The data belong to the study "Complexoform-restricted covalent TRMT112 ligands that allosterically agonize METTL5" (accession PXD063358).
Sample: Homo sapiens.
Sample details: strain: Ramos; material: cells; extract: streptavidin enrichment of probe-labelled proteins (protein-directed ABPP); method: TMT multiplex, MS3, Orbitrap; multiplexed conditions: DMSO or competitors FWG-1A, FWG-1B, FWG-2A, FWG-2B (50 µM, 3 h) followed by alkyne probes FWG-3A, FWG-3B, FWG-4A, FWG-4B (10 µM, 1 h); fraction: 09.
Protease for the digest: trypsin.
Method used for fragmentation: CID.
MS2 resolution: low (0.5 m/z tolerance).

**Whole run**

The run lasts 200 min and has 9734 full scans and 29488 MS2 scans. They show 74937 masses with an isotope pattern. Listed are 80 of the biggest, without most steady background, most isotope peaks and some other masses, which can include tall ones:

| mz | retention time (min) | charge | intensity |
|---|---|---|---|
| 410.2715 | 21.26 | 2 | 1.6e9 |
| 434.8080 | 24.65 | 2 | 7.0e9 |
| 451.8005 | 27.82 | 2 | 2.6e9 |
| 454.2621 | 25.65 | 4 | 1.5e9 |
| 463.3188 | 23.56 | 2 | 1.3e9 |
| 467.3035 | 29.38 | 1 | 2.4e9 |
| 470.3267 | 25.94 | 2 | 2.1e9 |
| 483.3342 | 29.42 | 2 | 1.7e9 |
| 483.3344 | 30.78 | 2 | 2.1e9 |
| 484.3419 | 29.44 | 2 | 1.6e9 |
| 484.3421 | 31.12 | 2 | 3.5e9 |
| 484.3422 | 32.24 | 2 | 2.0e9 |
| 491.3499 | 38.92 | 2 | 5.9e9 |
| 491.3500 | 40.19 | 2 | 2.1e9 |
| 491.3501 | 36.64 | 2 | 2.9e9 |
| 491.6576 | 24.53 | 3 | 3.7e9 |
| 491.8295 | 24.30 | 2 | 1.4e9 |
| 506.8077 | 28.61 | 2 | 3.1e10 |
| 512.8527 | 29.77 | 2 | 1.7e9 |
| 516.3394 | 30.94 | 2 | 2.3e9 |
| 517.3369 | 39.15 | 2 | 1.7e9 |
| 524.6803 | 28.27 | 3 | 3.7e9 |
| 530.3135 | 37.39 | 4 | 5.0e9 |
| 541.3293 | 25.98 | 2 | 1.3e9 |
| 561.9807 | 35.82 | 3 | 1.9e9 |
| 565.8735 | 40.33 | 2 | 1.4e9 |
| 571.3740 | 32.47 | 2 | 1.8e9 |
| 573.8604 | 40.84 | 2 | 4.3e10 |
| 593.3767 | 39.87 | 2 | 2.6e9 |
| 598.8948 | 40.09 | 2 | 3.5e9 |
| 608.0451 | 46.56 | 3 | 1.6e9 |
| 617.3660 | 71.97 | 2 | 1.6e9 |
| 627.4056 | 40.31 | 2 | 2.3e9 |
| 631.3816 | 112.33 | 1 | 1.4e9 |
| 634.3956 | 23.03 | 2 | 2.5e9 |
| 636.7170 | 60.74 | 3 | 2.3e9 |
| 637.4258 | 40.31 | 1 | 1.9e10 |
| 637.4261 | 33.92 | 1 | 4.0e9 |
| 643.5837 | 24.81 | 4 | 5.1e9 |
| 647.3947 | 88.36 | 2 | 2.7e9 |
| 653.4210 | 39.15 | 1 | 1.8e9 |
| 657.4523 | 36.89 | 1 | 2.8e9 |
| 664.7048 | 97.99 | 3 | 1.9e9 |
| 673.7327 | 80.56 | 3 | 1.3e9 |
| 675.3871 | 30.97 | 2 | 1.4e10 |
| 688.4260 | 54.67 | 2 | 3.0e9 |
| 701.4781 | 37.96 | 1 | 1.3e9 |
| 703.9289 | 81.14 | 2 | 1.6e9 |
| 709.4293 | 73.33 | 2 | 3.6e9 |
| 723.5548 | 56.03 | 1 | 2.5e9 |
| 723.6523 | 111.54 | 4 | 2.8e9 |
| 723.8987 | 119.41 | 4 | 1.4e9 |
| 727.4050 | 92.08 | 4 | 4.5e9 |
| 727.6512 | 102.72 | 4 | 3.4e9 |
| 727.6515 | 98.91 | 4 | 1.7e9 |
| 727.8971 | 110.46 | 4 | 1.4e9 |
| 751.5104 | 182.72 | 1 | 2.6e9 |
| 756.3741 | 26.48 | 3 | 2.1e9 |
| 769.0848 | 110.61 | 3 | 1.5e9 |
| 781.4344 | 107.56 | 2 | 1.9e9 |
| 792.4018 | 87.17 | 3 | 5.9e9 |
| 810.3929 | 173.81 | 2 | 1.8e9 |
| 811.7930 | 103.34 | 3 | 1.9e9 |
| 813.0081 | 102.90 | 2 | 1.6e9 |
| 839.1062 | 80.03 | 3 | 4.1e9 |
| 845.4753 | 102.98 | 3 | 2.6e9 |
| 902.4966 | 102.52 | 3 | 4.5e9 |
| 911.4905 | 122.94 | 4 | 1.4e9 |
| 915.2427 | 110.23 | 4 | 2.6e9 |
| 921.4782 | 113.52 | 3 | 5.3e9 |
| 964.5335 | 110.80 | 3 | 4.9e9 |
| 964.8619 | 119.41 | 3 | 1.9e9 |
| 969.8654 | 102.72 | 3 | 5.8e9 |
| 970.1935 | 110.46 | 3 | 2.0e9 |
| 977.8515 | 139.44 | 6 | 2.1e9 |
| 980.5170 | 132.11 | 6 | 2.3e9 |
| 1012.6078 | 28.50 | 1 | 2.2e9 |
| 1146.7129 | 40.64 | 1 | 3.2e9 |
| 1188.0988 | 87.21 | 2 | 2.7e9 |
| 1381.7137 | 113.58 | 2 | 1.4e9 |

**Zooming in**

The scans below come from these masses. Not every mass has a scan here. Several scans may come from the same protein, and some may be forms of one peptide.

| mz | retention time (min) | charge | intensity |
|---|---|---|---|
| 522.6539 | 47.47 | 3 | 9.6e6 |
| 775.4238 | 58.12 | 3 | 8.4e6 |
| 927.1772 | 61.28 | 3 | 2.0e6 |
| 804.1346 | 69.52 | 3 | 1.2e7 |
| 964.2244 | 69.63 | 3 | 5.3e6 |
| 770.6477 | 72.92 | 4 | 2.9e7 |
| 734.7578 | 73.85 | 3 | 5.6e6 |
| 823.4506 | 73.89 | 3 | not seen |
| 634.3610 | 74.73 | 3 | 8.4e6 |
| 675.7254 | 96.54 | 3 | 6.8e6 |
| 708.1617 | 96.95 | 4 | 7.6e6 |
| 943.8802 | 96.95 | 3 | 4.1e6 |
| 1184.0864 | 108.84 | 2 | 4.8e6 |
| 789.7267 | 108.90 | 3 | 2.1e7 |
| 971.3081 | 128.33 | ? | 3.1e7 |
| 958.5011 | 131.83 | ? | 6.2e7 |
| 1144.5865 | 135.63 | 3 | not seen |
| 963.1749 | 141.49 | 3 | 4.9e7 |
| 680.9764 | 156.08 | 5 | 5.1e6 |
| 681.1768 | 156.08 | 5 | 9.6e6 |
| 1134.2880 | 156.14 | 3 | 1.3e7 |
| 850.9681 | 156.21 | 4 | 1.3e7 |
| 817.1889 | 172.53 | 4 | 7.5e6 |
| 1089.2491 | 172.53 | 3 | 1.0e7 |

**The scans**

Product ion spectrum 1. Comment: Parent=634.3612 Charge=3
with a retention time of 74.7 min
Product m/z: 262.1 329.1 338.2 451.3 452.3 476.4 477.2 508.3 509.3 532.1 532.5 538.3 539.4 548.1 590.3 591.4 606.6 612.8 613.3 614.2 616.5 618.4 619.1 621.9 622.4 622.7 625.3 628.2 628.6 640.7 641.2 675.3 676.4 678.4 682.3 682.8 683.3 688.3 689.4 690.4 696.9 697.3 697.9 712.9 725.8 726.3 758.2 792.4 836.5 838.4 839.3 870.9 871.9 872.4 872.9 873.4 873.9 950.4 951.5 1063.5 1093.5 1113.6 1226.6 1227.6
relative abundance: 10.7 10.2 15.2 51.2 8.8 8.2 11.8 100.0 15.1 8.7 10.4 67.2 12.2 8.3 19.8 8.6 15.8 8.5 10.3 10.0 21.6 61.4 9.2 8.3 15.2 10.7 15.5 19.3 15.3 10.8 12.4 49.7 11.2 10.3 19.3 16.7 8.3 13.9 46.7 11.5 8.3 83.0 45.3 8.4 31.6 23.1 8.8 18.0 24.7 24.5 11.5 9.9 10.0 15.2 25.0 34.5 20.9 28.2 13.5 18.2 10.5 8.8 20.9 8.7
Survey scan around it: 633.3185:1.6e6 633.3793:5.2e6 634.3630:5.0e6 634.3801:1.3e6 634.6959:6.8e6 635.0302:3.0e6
Marked peaks: y1 (451.3), y2 (538.3), y3 (675.3), y3++ (338.2), y4 (838.4), y5++ (476.4), y9++ (712.9), b2 (477.2), b3 (590.3), b4 (689.4), b5 (836.5), b6 (950.4), b7 (1063.5), b7++ (532.5), b8 (1226.6), b9++ (682.3), b10++ (725.8), parent-H2O+++ (628.6), y1 iso1 (452.3), y2 iso1 (539.4), b3 iso1 (591.4), y3 iso1 (676.4), b4 iso1 (690.4), y4 iso1 (839.3), b8 iso1 (1227.6)
Best candidate: [TMTpro]-GDIVFNIYHSK[TMTpro]
Estimated probability: 0.99
Protein: SEC14-like protein 1 (SEC14L1, Q92503)

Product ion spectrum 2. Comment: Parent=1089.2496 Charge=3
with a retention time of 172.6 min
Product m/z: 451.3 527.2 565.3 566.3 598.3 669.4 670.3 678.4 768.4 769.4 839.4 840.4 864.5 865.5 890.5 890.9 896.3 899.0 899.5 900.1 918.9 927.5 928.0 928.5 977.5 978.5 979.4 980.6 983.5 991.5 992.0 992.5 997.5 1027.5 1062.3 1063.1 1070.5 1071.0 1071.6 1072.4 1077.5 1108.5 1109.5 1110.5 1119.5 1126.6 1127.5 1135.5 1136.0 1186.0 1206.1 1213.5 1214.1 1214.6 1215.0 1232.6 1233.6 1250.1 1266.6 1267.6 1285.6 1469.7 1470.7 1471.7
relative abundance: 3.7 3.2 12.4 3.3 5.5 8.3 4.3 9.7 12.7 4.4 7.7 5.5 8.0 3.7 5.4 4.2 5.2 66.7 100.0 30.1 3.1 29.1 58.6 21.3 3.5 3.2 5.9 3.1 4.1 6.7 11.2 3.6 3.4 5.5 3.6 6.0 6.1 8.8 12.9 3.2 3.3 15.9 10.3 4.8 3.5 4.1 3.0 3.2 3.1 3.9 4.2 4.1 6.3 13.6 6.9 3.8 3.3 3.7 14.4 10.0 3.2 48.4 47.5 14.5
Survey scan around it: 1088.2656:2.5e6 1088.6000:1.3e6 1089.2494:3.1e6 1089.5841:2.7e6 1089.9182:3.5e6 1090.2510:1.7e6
Marked peaks: y1 (451.3), y2 (565.3), y3 (678.4), y4 (864.5), y5 (977.5), y14++ (899.5), y15++ (928.0), y16++ (992.0), y18++ (1071.0), y21++ (1214.6), b6 (527.2), b7 (598.3), b8 (669.4), b9 (768.4), b10 (839.4), b11 (896.3), b12 (997.5), b13 (1126.6), b17 (1469.7), b13-H2O (1108.5), b15-H2O (1266.6), b25-H2O++ (1071.6), b26-H2O++ (1136.0), b28-H2O++ (1285.6), y2 iso1 (566.3), b8 iso1 (670.3), b9 iso1 (769.4), y4 iso1 (865.5), b13-H2O iso1 (1109.5), b13 iso1 (1127.5), b15-H2O iso1 (1267.6), b17 iso1 (1470.7)
Best candidate: [Acetyl]-AATAVAAAVAGTESAQGPPGPAASLELWLNK[TMTpro]
Estimated probability: 0.99
Protein: ADP-ribosylation factor-binding protein GGA2 (GGA2, Q9UJY4)

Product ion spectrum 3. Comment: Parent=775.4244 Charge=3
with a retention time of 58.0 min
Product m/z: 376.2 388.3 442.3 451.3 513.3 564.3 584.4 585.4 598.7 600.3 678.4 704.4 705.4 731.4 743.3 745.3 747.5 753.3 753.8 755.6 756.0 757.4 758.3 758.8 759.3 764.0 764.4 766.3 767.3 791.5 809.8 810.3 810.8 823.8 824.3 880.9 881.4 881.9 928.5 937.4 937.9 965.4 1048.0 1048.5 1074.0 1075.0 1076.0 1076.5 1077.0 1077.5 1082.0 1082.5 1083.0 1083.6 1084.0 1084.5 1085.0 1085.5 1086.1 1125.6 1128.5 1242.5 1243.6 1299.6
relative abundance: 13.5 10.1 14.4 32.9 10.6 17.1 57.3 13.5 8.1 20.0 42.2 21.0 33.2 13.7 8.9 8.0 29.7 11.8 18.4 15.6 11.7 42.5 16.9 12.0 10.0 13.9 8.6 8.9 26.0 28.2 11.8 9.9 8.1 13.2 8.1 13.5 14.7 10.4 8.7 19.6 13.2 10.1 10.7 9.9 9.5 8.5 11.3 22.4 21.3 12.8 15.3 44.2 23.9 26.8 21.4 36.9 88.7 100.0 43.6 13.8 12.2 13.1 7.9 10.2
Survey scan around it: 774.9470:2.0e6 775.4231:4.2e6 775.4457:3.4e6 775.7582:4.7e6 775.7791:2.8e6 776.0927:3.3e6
Marked peaks: y1 (451.3), y2 (564.3), y3 (678.4), y4 (791.5), y6++ (513.3), y7 (1082.5), y8++ (598.7), y11++ (810.3), b1 (376.2), b4 (705.4), b6 (965.4), b7 (1128.5), b8 (1242.5), b9 (1299.6), b11++ (767.3), b12++ (823.8), b13++ (881.4), b14++ (937.9), y5 or b14-H2O++ (928.5), b8 iso1 (1243.6)
Best candidate: [TMTpro]-AQSNPYYNGPHLNLK[TMTpro]
Estimated probability: 0.99
Protein: LIM domain only protein 7 (LMO7, Q8WWI1)

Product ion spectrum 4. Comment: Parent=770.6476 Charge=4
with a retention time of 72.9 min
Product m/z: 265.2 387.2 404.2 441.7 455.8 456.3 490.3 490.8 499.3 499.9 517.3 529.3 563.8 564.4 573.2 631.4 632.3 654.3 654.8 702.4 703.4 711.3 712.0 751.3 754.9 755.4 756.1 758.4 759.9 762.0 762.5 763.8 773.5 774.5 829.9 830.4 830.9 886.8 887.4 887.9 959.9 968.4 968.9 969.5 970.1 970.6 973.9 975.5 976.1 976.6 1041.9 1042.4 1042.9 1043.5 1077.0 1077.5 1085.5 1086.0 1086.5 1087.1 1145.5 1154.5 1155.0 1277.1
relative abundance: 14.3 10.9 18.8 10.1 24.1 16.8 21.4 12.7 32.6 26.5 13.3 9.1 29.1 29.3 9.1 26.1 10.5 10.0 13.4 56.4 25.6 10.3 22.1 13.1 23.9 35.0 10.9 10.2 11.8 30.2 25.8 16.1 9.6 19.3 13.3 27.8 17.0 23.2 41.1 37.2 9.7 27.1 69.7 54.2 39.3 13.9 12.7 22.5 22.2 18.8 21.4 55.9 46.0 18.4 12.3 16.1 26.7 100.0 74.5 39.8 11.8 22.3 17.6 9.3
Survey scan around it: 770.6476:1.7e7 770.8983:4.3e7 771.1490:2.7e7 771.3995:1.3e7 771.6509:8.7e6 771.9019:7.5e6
Marked peaks: y4 (529.3), y4++ (265.2), y8 (975.5), y13++ (751.3), y15++ (830.4), y16++ (887.4), y17++ (968.9), y18++ (1042.4), y19++ (1086.0), b1 (404.2), b2 (517.3), b3 (631.4), b4 (702.4), b6++ (455.8), b9++ (654.3), b10++ (711.3), b24+++ (969.5), y6++ or b5++ (387.2), b7++ or b2-H2O (499.3), b5-H2O or y6-H2O (755.4), b5 or y6 (773.5), y20++ or b19++ (1154.5), b3 iso1 (632.3), b4 iso1 (703.4)
Best candidate: [TMTpro]-VINAAHSFYNGTTTLPISDEDRTPR
Estimated probability: 0.99
Protein: GMP synthase [glutamine-hydrolyzing] (GMPS, P49915)

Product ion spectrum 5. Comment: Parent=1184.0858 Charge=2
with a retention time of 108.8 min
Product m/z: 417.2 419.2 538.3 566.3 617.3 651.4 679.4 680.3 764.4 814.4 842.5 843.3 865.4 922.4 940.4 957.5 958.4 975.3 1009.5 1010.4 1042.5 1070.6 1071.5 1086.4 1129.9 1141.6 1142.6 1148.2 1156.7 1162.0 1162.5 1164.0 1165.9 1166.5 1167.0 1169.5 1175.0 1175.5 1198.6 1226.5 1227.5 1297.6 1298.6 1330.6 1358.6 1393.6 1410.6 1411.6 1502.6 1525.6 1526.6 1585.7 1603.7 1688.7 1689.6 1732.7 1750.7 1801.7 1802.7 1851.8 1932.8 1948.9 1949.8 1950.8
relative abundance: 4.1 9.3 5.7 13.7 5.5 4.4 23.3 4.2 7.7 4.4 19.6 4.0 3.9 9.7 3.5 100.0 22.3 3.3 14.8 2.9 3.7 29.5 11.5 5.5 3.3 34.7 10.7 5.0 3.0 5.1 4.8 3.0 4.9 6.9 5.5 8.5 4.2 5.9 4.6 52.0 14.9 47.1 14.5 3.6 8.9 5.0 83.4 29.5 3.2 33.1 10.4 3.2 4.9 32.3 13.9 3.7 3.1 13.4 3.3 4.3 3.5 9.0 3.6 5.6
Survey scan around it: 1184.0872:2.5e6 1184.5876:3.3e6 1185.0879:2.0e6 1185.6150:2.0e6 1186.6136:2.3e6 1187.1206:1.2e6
Marked peaks: y3 (417.2), y5 (617.3), y6 (764.4), y7 (865.4), y8 (922.4), y9 (1009.5), y10 (1169.5), y11 (1226.5), y12 (1297.6), y13 (1410.6), y14 (1525.6), y15 (1688.7), y16 (1801.7), y17 (1948.9), b1 (419.2), b2 (566.3), b3 (679.4), b4 (842.5), b5 (957.5), b6 (1070.6), b7 (1141.6), b8 (1198.6), b9 (1358.6), b11 (1502.6), b12 (1603.7), b13 (1750.7), b14 (1851.8), b15 (1950.8), y13-NH3 (1393.6), b5-NH3 (940.4), b12-H2O (1585.7), b13-H2O (1732.7), b15-H2O (1932.8), a2 (538.3), a3 (651.4), a4 (814.4), a6 (1042.5), a9 (1330.6), parent-H2O++ (1175.0), b3 iso1 (680.3), b4 iso1 (843.3), b5 iso1 (958.4), y9 iso1 (1010.4), b6 iso1 (1071.5), b7 iso1 (1142.6), y11 iso1 (1227.5), y12 iso1 (1298.6), y13 iso1 (1411.6), y14 iso1 (1526.6), y15 iso1 (1689.6), y16 iso1 (1802.7), y17 iso1 (1949.8)
Best candidate: [TMTpro]-NFLYDIAGC[Carbamidomethyl]SGTFTVQNR
Estimated probability: 0.99
Protein: GMP synthase [glutamine-hydrolyzing] (GMPS, P49915)

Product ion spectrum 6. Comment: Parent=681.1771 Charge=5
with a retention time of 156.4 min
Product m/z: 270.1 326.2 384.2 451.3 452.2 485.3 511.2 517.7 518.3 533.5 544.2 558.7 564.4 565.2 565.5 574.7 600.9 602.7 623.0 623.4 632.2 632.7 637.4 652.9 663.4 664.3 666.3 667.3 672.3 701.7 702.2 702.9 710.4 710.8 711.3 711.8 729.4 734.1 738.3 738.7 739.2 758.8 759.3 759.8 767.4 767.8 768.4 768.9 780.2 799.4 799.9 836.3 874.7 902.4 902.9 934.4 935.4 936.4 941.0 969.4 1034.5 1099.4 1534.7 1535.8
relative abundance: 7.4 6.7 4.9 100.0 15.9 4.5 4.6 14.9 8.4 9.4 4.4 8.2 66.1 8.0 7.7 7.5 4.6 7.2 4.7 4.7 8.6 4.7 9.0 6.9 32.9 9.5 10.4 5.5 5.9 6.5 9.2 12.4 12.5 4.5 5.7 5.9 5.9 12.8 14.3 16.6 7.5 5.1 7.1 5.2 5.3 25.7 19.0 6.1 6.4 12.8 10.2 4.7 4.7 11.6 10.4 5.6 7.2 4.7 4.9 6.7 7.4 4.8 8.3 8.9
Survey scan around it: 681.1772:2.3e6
Marked peaks: y1 (451.3), y2 (564.4), y3 (663.4), y7++ (544.2), y8++ (600.9), y12++ (799.4), b3 (666.3), b4 (767.4), b6 (969.4), b7++ (558.7), b8++ (632.2), b11 (1534.7), b11++ (767.8), b14++ (902.4), y1 iso1 (452.2), y2 iso1 (565.2), y3 iso1 (664.3), b3 iso1 (667.3), b11 iso1 (1535.8)
Best candidate: [TMTpro]-TFITSDFM[Oxidation]TGIPATPGNEIPVEVVLK[TMTpro] via the M+1 peak
Estimated probability: 0.90
Protein: GMP synthase [glutamine-hydrolyzing] (GMPS, P49915)

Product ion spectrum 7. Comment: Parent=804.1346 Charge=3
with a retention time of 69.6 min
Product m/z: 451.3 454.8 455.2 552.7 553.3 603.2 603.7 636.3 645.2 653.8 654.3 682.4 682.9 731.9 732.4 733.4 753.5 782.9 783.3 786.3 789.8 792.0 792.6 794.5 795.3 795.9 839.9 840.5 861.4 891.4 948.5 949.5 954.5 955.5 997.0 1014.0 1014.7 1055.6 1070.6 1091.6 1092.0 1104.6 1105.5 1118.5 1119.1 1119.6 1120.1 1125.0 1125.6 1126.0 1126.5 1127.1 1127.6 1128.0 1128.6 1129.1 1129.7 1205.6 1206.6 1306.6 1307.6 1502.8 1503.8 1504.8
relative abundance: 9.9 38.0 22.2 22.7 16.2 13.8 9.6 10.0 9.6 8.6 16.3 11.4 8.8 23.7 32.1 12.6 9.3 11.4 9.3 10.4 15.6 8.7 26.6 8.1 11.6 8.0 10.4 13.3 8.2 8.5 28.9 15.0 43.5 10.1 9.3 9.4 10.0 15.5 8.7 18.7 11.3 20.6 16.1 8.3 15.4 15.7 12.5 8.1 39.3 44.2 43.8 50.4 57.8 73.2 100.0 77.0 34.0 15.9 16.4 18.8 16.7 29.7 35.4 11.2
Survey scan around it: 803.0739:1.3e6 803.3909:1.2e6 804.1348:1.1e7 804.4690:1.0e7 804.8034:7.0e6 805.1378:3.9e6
Marked peaks: y6 (732.4), y7 (861.4), y8 (948.5), y11 (1205.6), y12 (1306.6), y14 (1502.8), y16++ (997.0), b3++ (454.8), b8++ (682.4), b9++ (731.9), b11++ (840.5), b16++ (1119.1), y10++ or b5++ (552.7), y11++ or b6++ (603.2), y12++ or b7++ (653.8), y10 or b5 (1104.6), y6 iso1 (733.4), y8 iso1 (949.5), y12 iso1 (1307.6)
Best candidate: [TMTpro]-NGK[TMTpro]PVTTGVSETVFLPR
Estimated probability: 0.99
Protein: HLA class II histocompatibility antigen, DR alpha chain (HLA-DRA, P01903)

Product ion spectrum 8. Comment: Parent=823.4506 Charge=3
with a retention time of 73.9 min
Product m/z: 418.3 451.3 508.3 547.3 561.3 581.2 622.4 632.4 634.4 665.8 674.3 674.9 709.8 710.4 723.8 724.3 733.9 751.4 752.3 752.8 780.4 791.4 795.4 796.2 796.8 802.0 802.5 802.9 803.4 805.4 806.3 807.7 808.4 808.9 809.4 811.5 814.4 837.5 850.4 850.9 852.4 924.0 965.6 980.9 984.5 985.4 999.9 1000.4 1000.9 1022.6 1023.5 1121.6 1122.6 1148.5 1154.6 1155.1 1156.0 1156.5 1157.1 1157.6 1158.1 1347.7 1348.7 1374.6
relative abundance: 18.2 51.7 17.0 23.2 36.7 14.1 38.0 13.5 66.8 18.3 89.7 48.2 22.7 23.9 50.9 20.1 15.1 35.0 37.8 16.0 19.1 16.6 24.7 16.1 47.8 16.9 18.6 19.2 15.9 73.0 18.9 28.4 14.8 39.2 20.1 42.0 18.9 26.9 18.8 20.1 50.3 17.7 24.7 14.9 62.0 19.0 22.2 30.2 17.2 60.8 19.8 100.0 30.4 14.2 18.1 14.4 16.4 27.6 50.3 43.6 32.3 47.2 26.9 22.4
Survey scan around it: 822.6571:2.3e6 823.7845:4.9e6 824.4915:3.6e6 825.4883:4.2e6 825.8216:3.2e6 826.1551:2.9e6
Marked peaks: y1 (451.3), y2 (508.3), y3 (622.4), y4 (751.4), y5 (852.4), y6 (965.6), y7 (1022.6), y10 (1347.7), b1 (418.3), b2 (581.2), b5 (837.5), b6 (984.5), b10++ (723.8), b11++ (752.3), b12++ (808.9), b14++ (924.0), b15++ (980.9), y11-H2O++ (733.9), y8++ or b7++ (561.3), y10++ or b9++ (674.3), y8 or b7 (1121.6), b6 iso1 (985.4), y7 iso1 (1023.5), y10 iso1 (1348.7)
Best candidate: [TMTpro]-LYGAQFHPEVGLTENGK[TMTpro]
Estimated probability: 0.99
Protein: GMP synthase [glutamine-hydrolyzing] (GMPS, P49915)

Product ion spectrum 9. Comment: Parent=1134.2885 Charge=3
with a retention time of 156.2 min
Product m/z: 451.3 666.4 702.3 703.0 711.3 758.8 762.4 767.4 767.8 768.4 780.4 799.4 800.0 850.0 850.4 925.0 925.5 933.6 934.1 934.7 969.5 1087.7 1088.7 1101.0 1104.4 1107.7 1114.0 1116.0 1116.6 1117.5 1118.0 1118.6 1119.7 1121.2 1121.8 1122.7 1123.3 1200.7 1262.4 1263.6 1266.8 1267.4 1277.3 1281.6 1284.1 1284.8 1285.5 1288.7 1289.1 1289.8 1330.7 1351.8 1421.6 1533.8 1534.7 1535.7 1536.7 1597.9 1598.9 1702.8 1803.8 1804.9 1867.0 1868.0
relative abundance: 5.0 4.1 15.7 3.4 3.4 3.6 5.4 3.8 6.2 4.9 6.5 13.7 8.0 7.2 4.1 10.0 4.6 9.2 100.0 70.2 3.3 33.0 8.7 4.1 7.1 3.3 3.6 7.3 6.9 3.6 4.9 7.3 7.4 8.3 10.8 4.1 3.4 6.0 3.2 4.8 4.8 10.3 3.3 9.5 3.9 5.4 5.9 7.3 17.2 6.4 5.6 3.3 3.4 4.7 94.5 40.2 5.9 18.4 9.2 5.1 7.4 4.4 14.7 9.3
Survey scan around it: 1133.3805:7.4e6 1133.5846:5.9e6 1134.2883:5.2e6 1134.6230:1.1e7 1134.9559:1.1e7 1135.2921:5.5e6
Marked peaks: y1 (451.3), y4 (762.4), y7 (1087.7), y8 (1200.7), y12 (1597.9), y12++ (799.4), y13++ (850.0), y15 (1867.0), y15++ (934.1), b3 (666.4), b4 (767.4), b6 (969.5), b7 (1116.6), b8 (1263.6), b10 (1421.6), b11 (1534.7), b13 (1702.8), b14 (1803.8), b18++ (1101.0), y15-H2O++ (925.0), y7 iso1 (1088.7), b7 iso1 (1117.5), b11 iso1 (1535.7), y12 iso1 (1598.9), b14 iso1 (1804.9), y15 iso1 (1868.0)
Best candidate: [TMTpro]-TFITSDFM[Oxidation]TGIPATPGNEIPVEVVLK[TMTpro]
Estimated probability: 0.99
Protein: GMP synthase [glutamine-hydrolyzing] (GMPS, P49915)

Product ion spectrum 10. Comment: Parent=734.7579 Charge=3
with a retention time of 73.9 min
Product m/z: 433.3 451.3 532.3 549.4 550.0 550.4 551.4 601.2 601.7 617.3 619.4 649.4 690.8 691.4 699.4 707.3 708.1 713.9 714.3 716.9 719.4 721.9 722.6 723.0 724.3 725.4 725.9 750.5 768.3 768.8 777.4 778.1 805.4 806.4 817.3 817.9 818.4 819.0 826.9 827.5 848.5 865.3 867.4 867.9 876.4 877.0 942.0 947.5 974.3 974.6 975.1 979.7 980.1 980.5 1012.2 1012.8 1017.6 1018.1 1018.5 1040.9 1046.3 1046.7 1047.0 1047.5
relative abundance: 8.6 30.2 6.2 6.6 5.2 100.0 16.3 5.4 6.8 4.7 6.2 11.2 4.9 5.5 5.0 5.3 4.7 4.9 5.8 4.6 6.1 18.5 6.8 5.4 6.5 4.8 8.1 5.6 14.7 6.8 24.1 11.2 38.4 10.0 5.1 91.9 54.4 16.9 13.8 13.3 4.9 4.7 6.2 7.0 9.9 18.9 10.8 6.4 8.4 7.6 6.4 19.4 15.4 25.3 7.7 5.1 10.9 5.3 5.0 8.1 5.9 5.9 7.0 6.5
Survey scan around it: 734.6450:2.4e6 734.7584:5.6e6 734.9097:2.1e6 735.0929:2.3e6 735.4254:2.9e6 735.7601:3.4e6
Marked peaks: y1 (451.3), y2 (550.4), y3 (649.4), y4 (750.5), y10++ (699.4), b3 (619.4), b5 (805.4), b13++ (826.9), b14++ (876.4), b13-H2O++ (817.9), y1-H2O or y5++ (433.3), b12++ or a5 (777.4), y2 iso1 (551.4), b5 iso1 (806.4)
Best candidate: [TMTpro]-VNTSVPYSVSNTVVK[TMTpro]
Estimated probability: 0.90
Protein: Flap endonuclease GEN homolog 1 (GEN1, Q17RS7)

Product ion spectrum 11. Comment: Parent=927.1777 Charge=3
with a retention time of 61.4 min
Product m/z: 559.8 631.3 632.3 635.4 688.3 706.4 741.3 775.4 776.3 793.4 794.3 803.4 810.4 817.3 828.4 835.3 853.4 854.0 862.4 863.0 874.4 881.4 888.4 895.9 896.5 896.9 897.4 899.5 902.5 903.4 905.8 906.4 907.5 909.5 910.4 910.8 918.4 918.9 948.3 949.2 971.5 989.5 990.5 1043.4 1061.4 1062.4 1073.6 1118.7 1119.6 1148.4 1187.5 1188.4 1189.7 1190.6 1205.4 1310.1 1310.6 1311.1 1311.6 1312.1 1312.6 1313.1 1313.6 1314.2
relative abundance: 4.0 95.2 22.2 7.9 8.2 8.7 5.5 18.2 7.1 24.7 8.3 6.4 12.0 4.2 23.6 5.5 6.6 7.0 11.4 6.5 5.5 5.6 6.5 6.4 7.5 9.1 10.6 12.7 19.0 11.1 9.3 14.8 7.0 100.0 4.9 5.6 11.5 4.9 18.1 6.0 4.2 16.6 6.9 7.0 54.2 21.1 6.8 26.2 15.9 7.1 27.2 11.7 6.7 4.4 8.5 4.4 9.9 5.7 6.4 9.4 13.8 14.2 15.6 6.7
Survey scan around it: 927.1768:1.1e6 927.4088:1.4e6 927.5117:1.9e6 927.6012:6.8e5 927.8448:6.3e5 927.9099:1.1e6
Marked peaks: y7 (1118.7), y8 (1189.7), y14++ (895.9), b3 (635.4), b5 (803.4), b6 (902.5), b7 (989.5), b9 (1187.5), b7-H2O (971.5), a5 (775.4), b6 iso1 (903.4), b7 iso1 (990.5), y7 iso1 (1119.6), b9 iso1 (1188.4), y8 iso1 (1190.6)
Best candidate: [TMTpro]-ENSPAVSPTTNSTAPFGLK[TMTpro]PR
Estimated probability: 0.90
Protein: Leucine-rich repeat and calponin homology domain-containing protein 1 (LRCH1, Q9Y2L9)

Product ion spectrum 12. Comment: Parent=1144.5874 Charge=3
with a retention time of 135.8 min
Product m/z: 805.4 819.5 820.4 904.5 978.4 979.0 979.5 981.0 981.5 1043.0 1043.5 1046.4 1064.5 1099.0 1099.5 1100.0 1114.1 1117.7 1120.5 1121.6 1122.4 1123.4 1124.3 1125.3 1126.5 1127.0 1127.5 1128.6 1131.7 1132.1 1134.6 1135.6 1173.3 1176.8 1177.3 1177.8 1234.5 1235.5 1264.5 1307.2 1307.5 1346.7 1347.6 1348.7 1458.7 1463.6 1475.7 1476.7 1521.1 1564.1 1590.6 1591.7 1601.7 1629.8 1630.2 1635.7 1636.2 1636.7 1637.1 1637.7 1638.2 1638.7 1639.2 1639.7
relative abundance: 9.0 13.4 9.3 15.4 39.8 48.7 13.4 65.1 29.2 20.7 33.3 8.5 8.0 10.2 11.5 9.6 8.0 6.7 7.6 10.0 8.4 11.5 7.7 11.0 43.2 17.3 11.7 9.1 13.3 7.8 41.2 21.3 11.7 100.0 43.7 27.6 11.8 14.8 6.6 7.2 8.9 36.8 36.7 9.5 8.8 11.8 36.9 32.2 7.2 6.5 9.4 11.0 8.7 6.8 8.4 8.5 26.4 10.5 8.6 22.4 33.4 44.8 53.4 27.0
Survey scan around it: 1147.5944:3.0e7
Marked peaks: y7 (819.5), y9 (1134.6), y11 (1346.7), y12 (1475.7), y13 (1590.6), y16++ (1099.5), y19++ (1264.5), b4 (805.4), b5 (904.5), b6 (1064.5), b7 (1121.6), b8 (1234.5), b12++ (979.0), b13++ (1043.5), b20++ (1463.6), y9-NH3 (1117.7), b6-H2O or y15-H2O++ (1046.4), b7 iso1 (1122.4), y9 iso1 (1135.6), y11 iso1 (1347.6), y12 iso1 (1476.7), y13 iso1 (1591.7)
Best candidate: [TMTpro]-SYSYVC[Carbamidomethyl]GISSK[TMTpro]DEPDWESLIFLAR via the M+1 peak
Estimated probability: 0.90
Protein: GMP synthase [glutamine-hydrolyzing] (GMPS, P49915)

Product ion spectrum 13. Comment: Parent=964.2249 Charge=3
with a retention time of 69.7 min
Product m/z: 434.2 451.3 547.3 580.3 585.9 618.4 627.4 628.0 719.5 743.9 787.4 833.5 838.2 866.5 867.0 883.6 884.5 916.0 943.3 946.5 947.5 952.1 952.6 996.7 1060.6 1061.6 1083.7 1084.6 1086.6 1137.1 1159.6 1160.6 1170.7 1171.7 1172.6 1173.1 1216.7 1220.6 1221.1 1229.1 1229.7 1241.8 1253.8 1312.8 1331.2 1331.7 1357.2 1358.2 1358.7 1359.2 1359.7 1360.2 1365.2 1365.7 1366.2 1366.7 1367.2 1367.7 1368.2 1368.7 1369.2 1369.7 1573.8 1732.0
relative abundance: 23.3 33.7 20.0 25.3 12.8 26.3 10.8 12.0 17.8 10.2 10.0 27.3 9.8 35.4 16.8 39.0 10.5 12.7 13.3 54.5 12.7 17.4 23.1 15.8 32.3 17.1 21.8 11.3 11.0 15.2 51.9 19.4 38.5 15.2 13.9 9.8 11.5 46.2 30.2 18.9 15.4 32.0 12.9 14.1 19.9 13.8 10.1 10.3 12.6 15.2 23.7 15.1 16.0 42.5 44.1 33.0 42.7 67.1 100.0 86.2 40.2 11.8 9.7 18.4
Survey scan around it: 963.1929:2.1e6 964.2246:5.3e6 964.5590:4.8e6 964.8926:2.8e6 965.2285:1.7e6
Marked peaks: y1 (451.3), y2 (883.6), y3 (996.7), y4 (1083.7), y5 (1170.7), y5++ (585.9), y6 (1241.8), y7 (1312.8), y9++ (743.9), y10 (1573.8), y10++ (787.4), y11++ (838.2), y12 (1732.0), y12++ (866.5), y13++ (916.0), y16++ (1086.6), y17++ (1137.1), y18++ (1173.1), y19++ (1229.1), b1 (434.2), b2 (547.3), b3 (618.4), b4 (719.5), b5 (833.5), b6 (946.5), b7 (1060.6), b8 (1159.6), b8++ (580.3), b9 (1216.7), b19++ (1220.6), y2 iso1 (884.5), b6 iso1 (947.5), b7 iso1 (1061.6), y4 iso1 (1084.6), b8 iso1 (1160.6), y5 iso1 (1171.7)
Best candidate: [TMTpro]-ELATNLNVGTSSSAASSLK[TMTpro]K[TMTpro]
Estimated probability: 0.99
Protein: AT-rich interactive domain-containing protein 1A (ARID1A, O14497) (or a close relative)

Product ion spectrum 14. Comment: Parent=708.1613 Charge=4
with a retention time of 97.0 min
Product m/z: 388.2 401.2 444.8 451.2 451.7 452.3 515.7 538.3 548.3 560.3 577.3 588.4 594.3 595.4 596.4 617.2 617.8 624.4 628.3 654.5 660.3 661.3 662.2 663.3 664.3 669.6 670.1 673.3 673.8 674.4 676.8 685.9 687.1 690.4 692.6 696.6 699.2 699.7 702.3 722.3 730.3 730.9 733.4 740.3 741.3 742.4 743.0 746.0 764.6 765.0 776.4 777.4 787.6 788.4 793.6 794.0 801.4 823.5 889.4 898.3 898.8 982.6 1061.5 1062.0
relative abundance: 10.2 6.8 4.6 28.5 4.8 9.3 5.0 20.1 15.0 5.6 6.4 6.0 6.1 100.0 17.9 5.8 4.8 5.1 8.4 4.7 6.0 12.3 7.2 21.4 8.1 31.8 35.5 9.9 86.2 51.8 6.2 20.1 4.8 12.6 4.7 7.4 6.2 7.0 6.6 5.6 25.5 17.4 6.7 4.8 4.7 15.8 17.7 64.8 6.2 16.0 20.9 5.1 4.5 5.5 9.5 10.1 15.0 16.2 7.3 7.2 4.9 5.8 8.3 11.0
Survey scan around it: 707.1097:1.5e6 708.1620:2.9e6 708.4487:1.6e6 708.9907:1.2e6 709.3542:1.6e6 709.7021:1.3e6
Marked peaks: y1 (451.2), y2 (538.3), y3 (595.4), y5 (823.5), y6++ (628.3), y7++ (685.9), b3 (588.4), b4 (702.3), b5 (801.4), b10++ (673.8), b11++ (730.3), b14++ (1062.0), y3-H2O (577.3), y4-H2O (690.4), y3 iso1 (596.4)
Best candidate: [TMTpro]-VALNVSC[Carbamidomethyl]ANLLDK[TMTpro]DIGSK[TMTpro]
Estimated probability: 0.99
Protein: Copine-3 (CPNE3, O75131)

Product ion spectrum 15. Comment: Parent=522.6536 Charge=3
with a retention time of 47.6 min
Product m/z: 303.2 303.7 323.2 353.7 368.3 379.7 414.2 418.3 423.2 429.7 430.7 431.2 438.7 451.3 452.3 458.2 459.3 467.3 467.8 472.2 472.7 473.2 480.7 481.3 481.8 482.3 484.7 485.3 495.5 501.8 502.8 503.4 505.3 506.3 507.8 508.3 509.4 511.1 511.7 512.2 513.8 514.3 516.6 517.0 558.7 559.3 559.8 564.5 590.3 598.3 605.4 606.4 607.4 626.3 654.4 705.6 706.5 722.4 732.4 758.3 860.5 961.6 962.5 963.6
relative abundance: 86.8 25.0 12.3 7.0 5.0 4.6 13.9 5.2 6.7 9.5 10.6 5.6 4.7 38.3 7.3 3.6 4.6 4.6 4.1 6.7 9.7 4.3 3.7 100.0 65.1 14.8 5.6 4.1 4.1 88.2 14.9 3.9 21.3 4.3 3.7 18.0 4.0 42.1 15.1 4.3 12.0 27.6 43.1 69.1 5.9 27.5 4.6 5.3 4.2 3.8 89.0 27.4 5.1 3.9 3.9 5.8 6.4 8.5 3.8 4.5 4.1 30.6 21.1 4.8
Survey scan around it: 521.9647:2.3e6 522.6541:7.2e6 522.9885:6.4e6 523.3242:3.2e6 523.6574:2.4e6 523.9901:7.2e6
Marked peaks: y1 (451.3), y2 (508.3), y3 (605.4), y3++ (303.2), y4 (706.5), y4++ (353.7), b1 (418.3), b2 (505.3), b4 (732.4), b5 (860.5), b5++ (430.7), b6 (961.6), b6++ (481.3), b6-H2O++ or b6-NH3++ (472.7), parent-H2O+++ (517.0), y1 iso1 (452.3), b2 iso1 (506.3), y2 iso1 (509.4), y3 iso1 (606.4), b6 iso1 (962.5)
Best candidate: [TMTpro]-ISINQTPGK[TMTpro]
Estimated probability: 0.99
Protein: LIM domain only protein 7 (LMO7, Q8WWI1)

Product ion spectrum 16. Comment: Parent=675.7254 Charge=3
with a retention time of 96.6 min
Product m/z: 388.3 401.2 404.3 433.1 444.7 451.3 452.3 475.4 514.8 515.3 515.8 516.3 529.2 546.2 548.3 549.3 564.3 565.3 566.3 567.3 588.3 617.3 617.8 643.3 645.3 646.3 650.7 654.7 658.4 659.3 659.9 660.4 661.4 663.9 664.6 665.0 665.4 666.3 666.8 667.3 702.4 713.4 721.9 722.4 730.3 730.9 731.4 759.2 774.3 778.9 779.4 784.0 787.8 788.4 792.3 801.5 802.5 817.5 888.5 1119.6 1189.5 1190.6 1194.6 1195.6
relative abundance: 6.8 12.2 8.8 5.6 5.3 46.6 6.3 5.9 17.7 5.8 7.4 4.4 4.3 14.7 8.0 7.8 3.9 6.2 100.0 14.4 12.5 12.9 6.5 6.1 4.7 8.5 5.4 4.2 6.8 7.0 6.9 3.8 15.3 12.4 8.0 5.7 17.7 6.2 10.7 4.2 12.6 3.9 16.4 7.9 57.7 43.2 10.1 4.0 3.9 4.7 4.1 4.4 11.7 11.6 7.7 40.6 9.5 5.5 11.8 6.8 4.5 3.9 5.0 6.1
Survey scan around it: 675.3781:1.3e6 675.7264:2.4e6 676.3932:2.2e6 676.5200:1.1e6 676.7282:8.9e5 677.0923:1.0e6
Relative to scan 14, the neutral mass is about 804.46 Da lighter. Shared peaks include that scan's b3, b4, b5, b11++ and y1.
Marked peaks: y1 (451.3), y2 (566.3), b1 (404.3), b2 (475.4), b3 (588.3), b4 (702.4), b5 (801.5), b5++ (401.2), b6 (888.5), b8 (1119.6), b9++ (617.3), b11++ (730.3), b12++ (787.8), y2-H2O (548.3), y3-H2O (661.4), b11-H2O++ or b11-NH3++ (721.9), y1 iso1 (452.3), y2 iso1 (567.3), b5 iso1 (802.5)
Best candidate: [TMTpro]-VALNVSC[Carbamidomethyl]ANLLDK[TMTpro]
Estimated probability: 0.99
Protein: Copine-3 (CPNE3, O75131)

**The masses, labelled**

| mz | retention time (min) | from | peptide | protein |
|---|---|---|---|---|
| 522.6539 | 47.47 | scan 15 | [TMTpro]-ISINQTPGK[TMTpro] | LMO7 |
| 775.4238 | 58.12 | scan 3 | [TMTpro]-AQSNPYYNGPHLNLK[TMTpro] | LMO7 |
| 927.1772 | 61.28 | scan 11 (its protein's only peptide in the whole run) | [TMTpro]-ENSPAVSPTTNSTAPFGLK[TMTpro]PR | LRCH1 (rests on one peptide) |
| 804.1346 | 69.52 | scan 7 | [TMTpro]-NGK[TMTpro]PVTTGVSETVFLPR | HLA-DRA |
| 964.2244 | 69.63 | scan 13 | [TMTpro]-ELATNLNVGTSSSAASSLK[TMTpro]K[TMTpro] | ARID1A (or a close relative) |
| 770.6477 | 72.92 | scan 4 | [TMTpro]-VINAAHSFYNGTTTLPISDEDRTPR | GMPS |
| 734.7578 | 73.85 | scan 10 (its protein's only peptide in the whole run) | [TMTpro]-VNTSVPYSVSNTVVK[TMTpro] | GEN1 (rests on one peptide) |
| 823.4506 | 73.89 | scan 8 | [TMTpro]-LYGAQFHPEVGLTENGK[TMTpro] | GMPS |
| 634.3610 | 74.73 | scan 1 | [TMTpro]-GDIVFNIYHSK[TMTpro] | SEC14L1 |
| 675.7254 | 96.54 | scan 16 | [TMTpro]-VALNVSC[Carbamidomethyl]ANLLDK[TMTpro] | CPNE3 |
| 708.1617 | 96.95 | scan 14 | [TMTpro]-VALNVSC[Carbamidomethyl]ANLLDK[TMTpro]DIGSK[TMTpro] | CPNE3 |
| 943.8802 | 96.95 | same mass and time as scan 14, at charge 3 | [TMTpro]-VALNVSC[Carbamidomethyl]ANLLDK[TMTpro]DIGSK[TMTpro] | CPNE3 |
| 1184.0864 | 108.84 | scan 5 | [TMTpro]-NFLYDIAGC[Carbamidomethyl]SGTFTVQNR | GMPS |
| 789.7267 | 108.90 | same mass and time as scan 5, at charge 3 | [TMTpro]-NFLYDIAGC[Carbamidomethyl]SGTFTVQNR | GMPS |
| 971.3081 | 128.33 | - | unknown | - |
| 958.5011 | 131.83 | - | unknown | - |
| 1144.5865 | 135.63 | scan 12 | [TMTpro]-SYSYVC[Carbamidomethyl]GISSK[TMTpro]DEPDWESLIFLAR via the M+1 peak | GMPS |
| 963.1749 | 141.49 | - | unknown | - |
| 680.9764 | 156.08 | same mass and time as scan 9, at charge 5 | [TMTpro]-TFITSDFM[Oxidation]TGIPATPGNEIPVEVVLK[TMTpro] | GMPS |
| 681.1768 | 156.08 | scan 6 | [TMTpro]-TFITSDFM[Oxidation]TGIPATPGNEIPVEVVLK[TMTpro] via the M+1 peak | GMPS |
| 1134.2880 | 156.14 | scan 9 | [TMTpro]-TFITSDFM[Oxidation]TGIPATPGNEIPVEVVLK[TMTpro] | GMPS |
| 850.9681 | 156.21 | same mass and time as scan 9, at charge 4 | [TMTpro]-TFITSDFM[Oxidation]TGIPATPGNEIPVEVVLK[TMTpro] | GMPS |
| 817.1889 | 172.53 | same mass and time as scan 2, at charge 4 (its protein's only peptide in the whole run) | [Acetyl]-AATAVAAAVAGTESAQGPPGPAASLELWLNK[TMTpro] | GGA2 (rests on one peptide) |
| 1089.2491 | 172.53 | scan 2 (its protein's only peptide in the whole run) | [Acetyl]-AATAVAAAVAGTESAQGPPGPAASLELWLNK[TMTpro] | GGA2 (rests on one peptide) |

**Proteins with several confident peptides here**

- Scans 3 and 15: 2 peptides of LIM domain only protein 7 (LMO7, Q8WWI1). These scans cover residues 180-194 and 1043-1051 of its 1683 residues.
- Scans 4, 5, 6, 8, 9 and 12: 5 peptides of GMP synthase [glutamine-hydrolyzing] (GMPS, P49915). These scans cover residues 184-200, 205-222, 296-320, 525-548 and 639-664 of its 693 residues.
- Scans 14 and 16: 2 peptides of Copine-3 (CPNE3, O75131). These scans cover residues 9-26 of its 537 residues.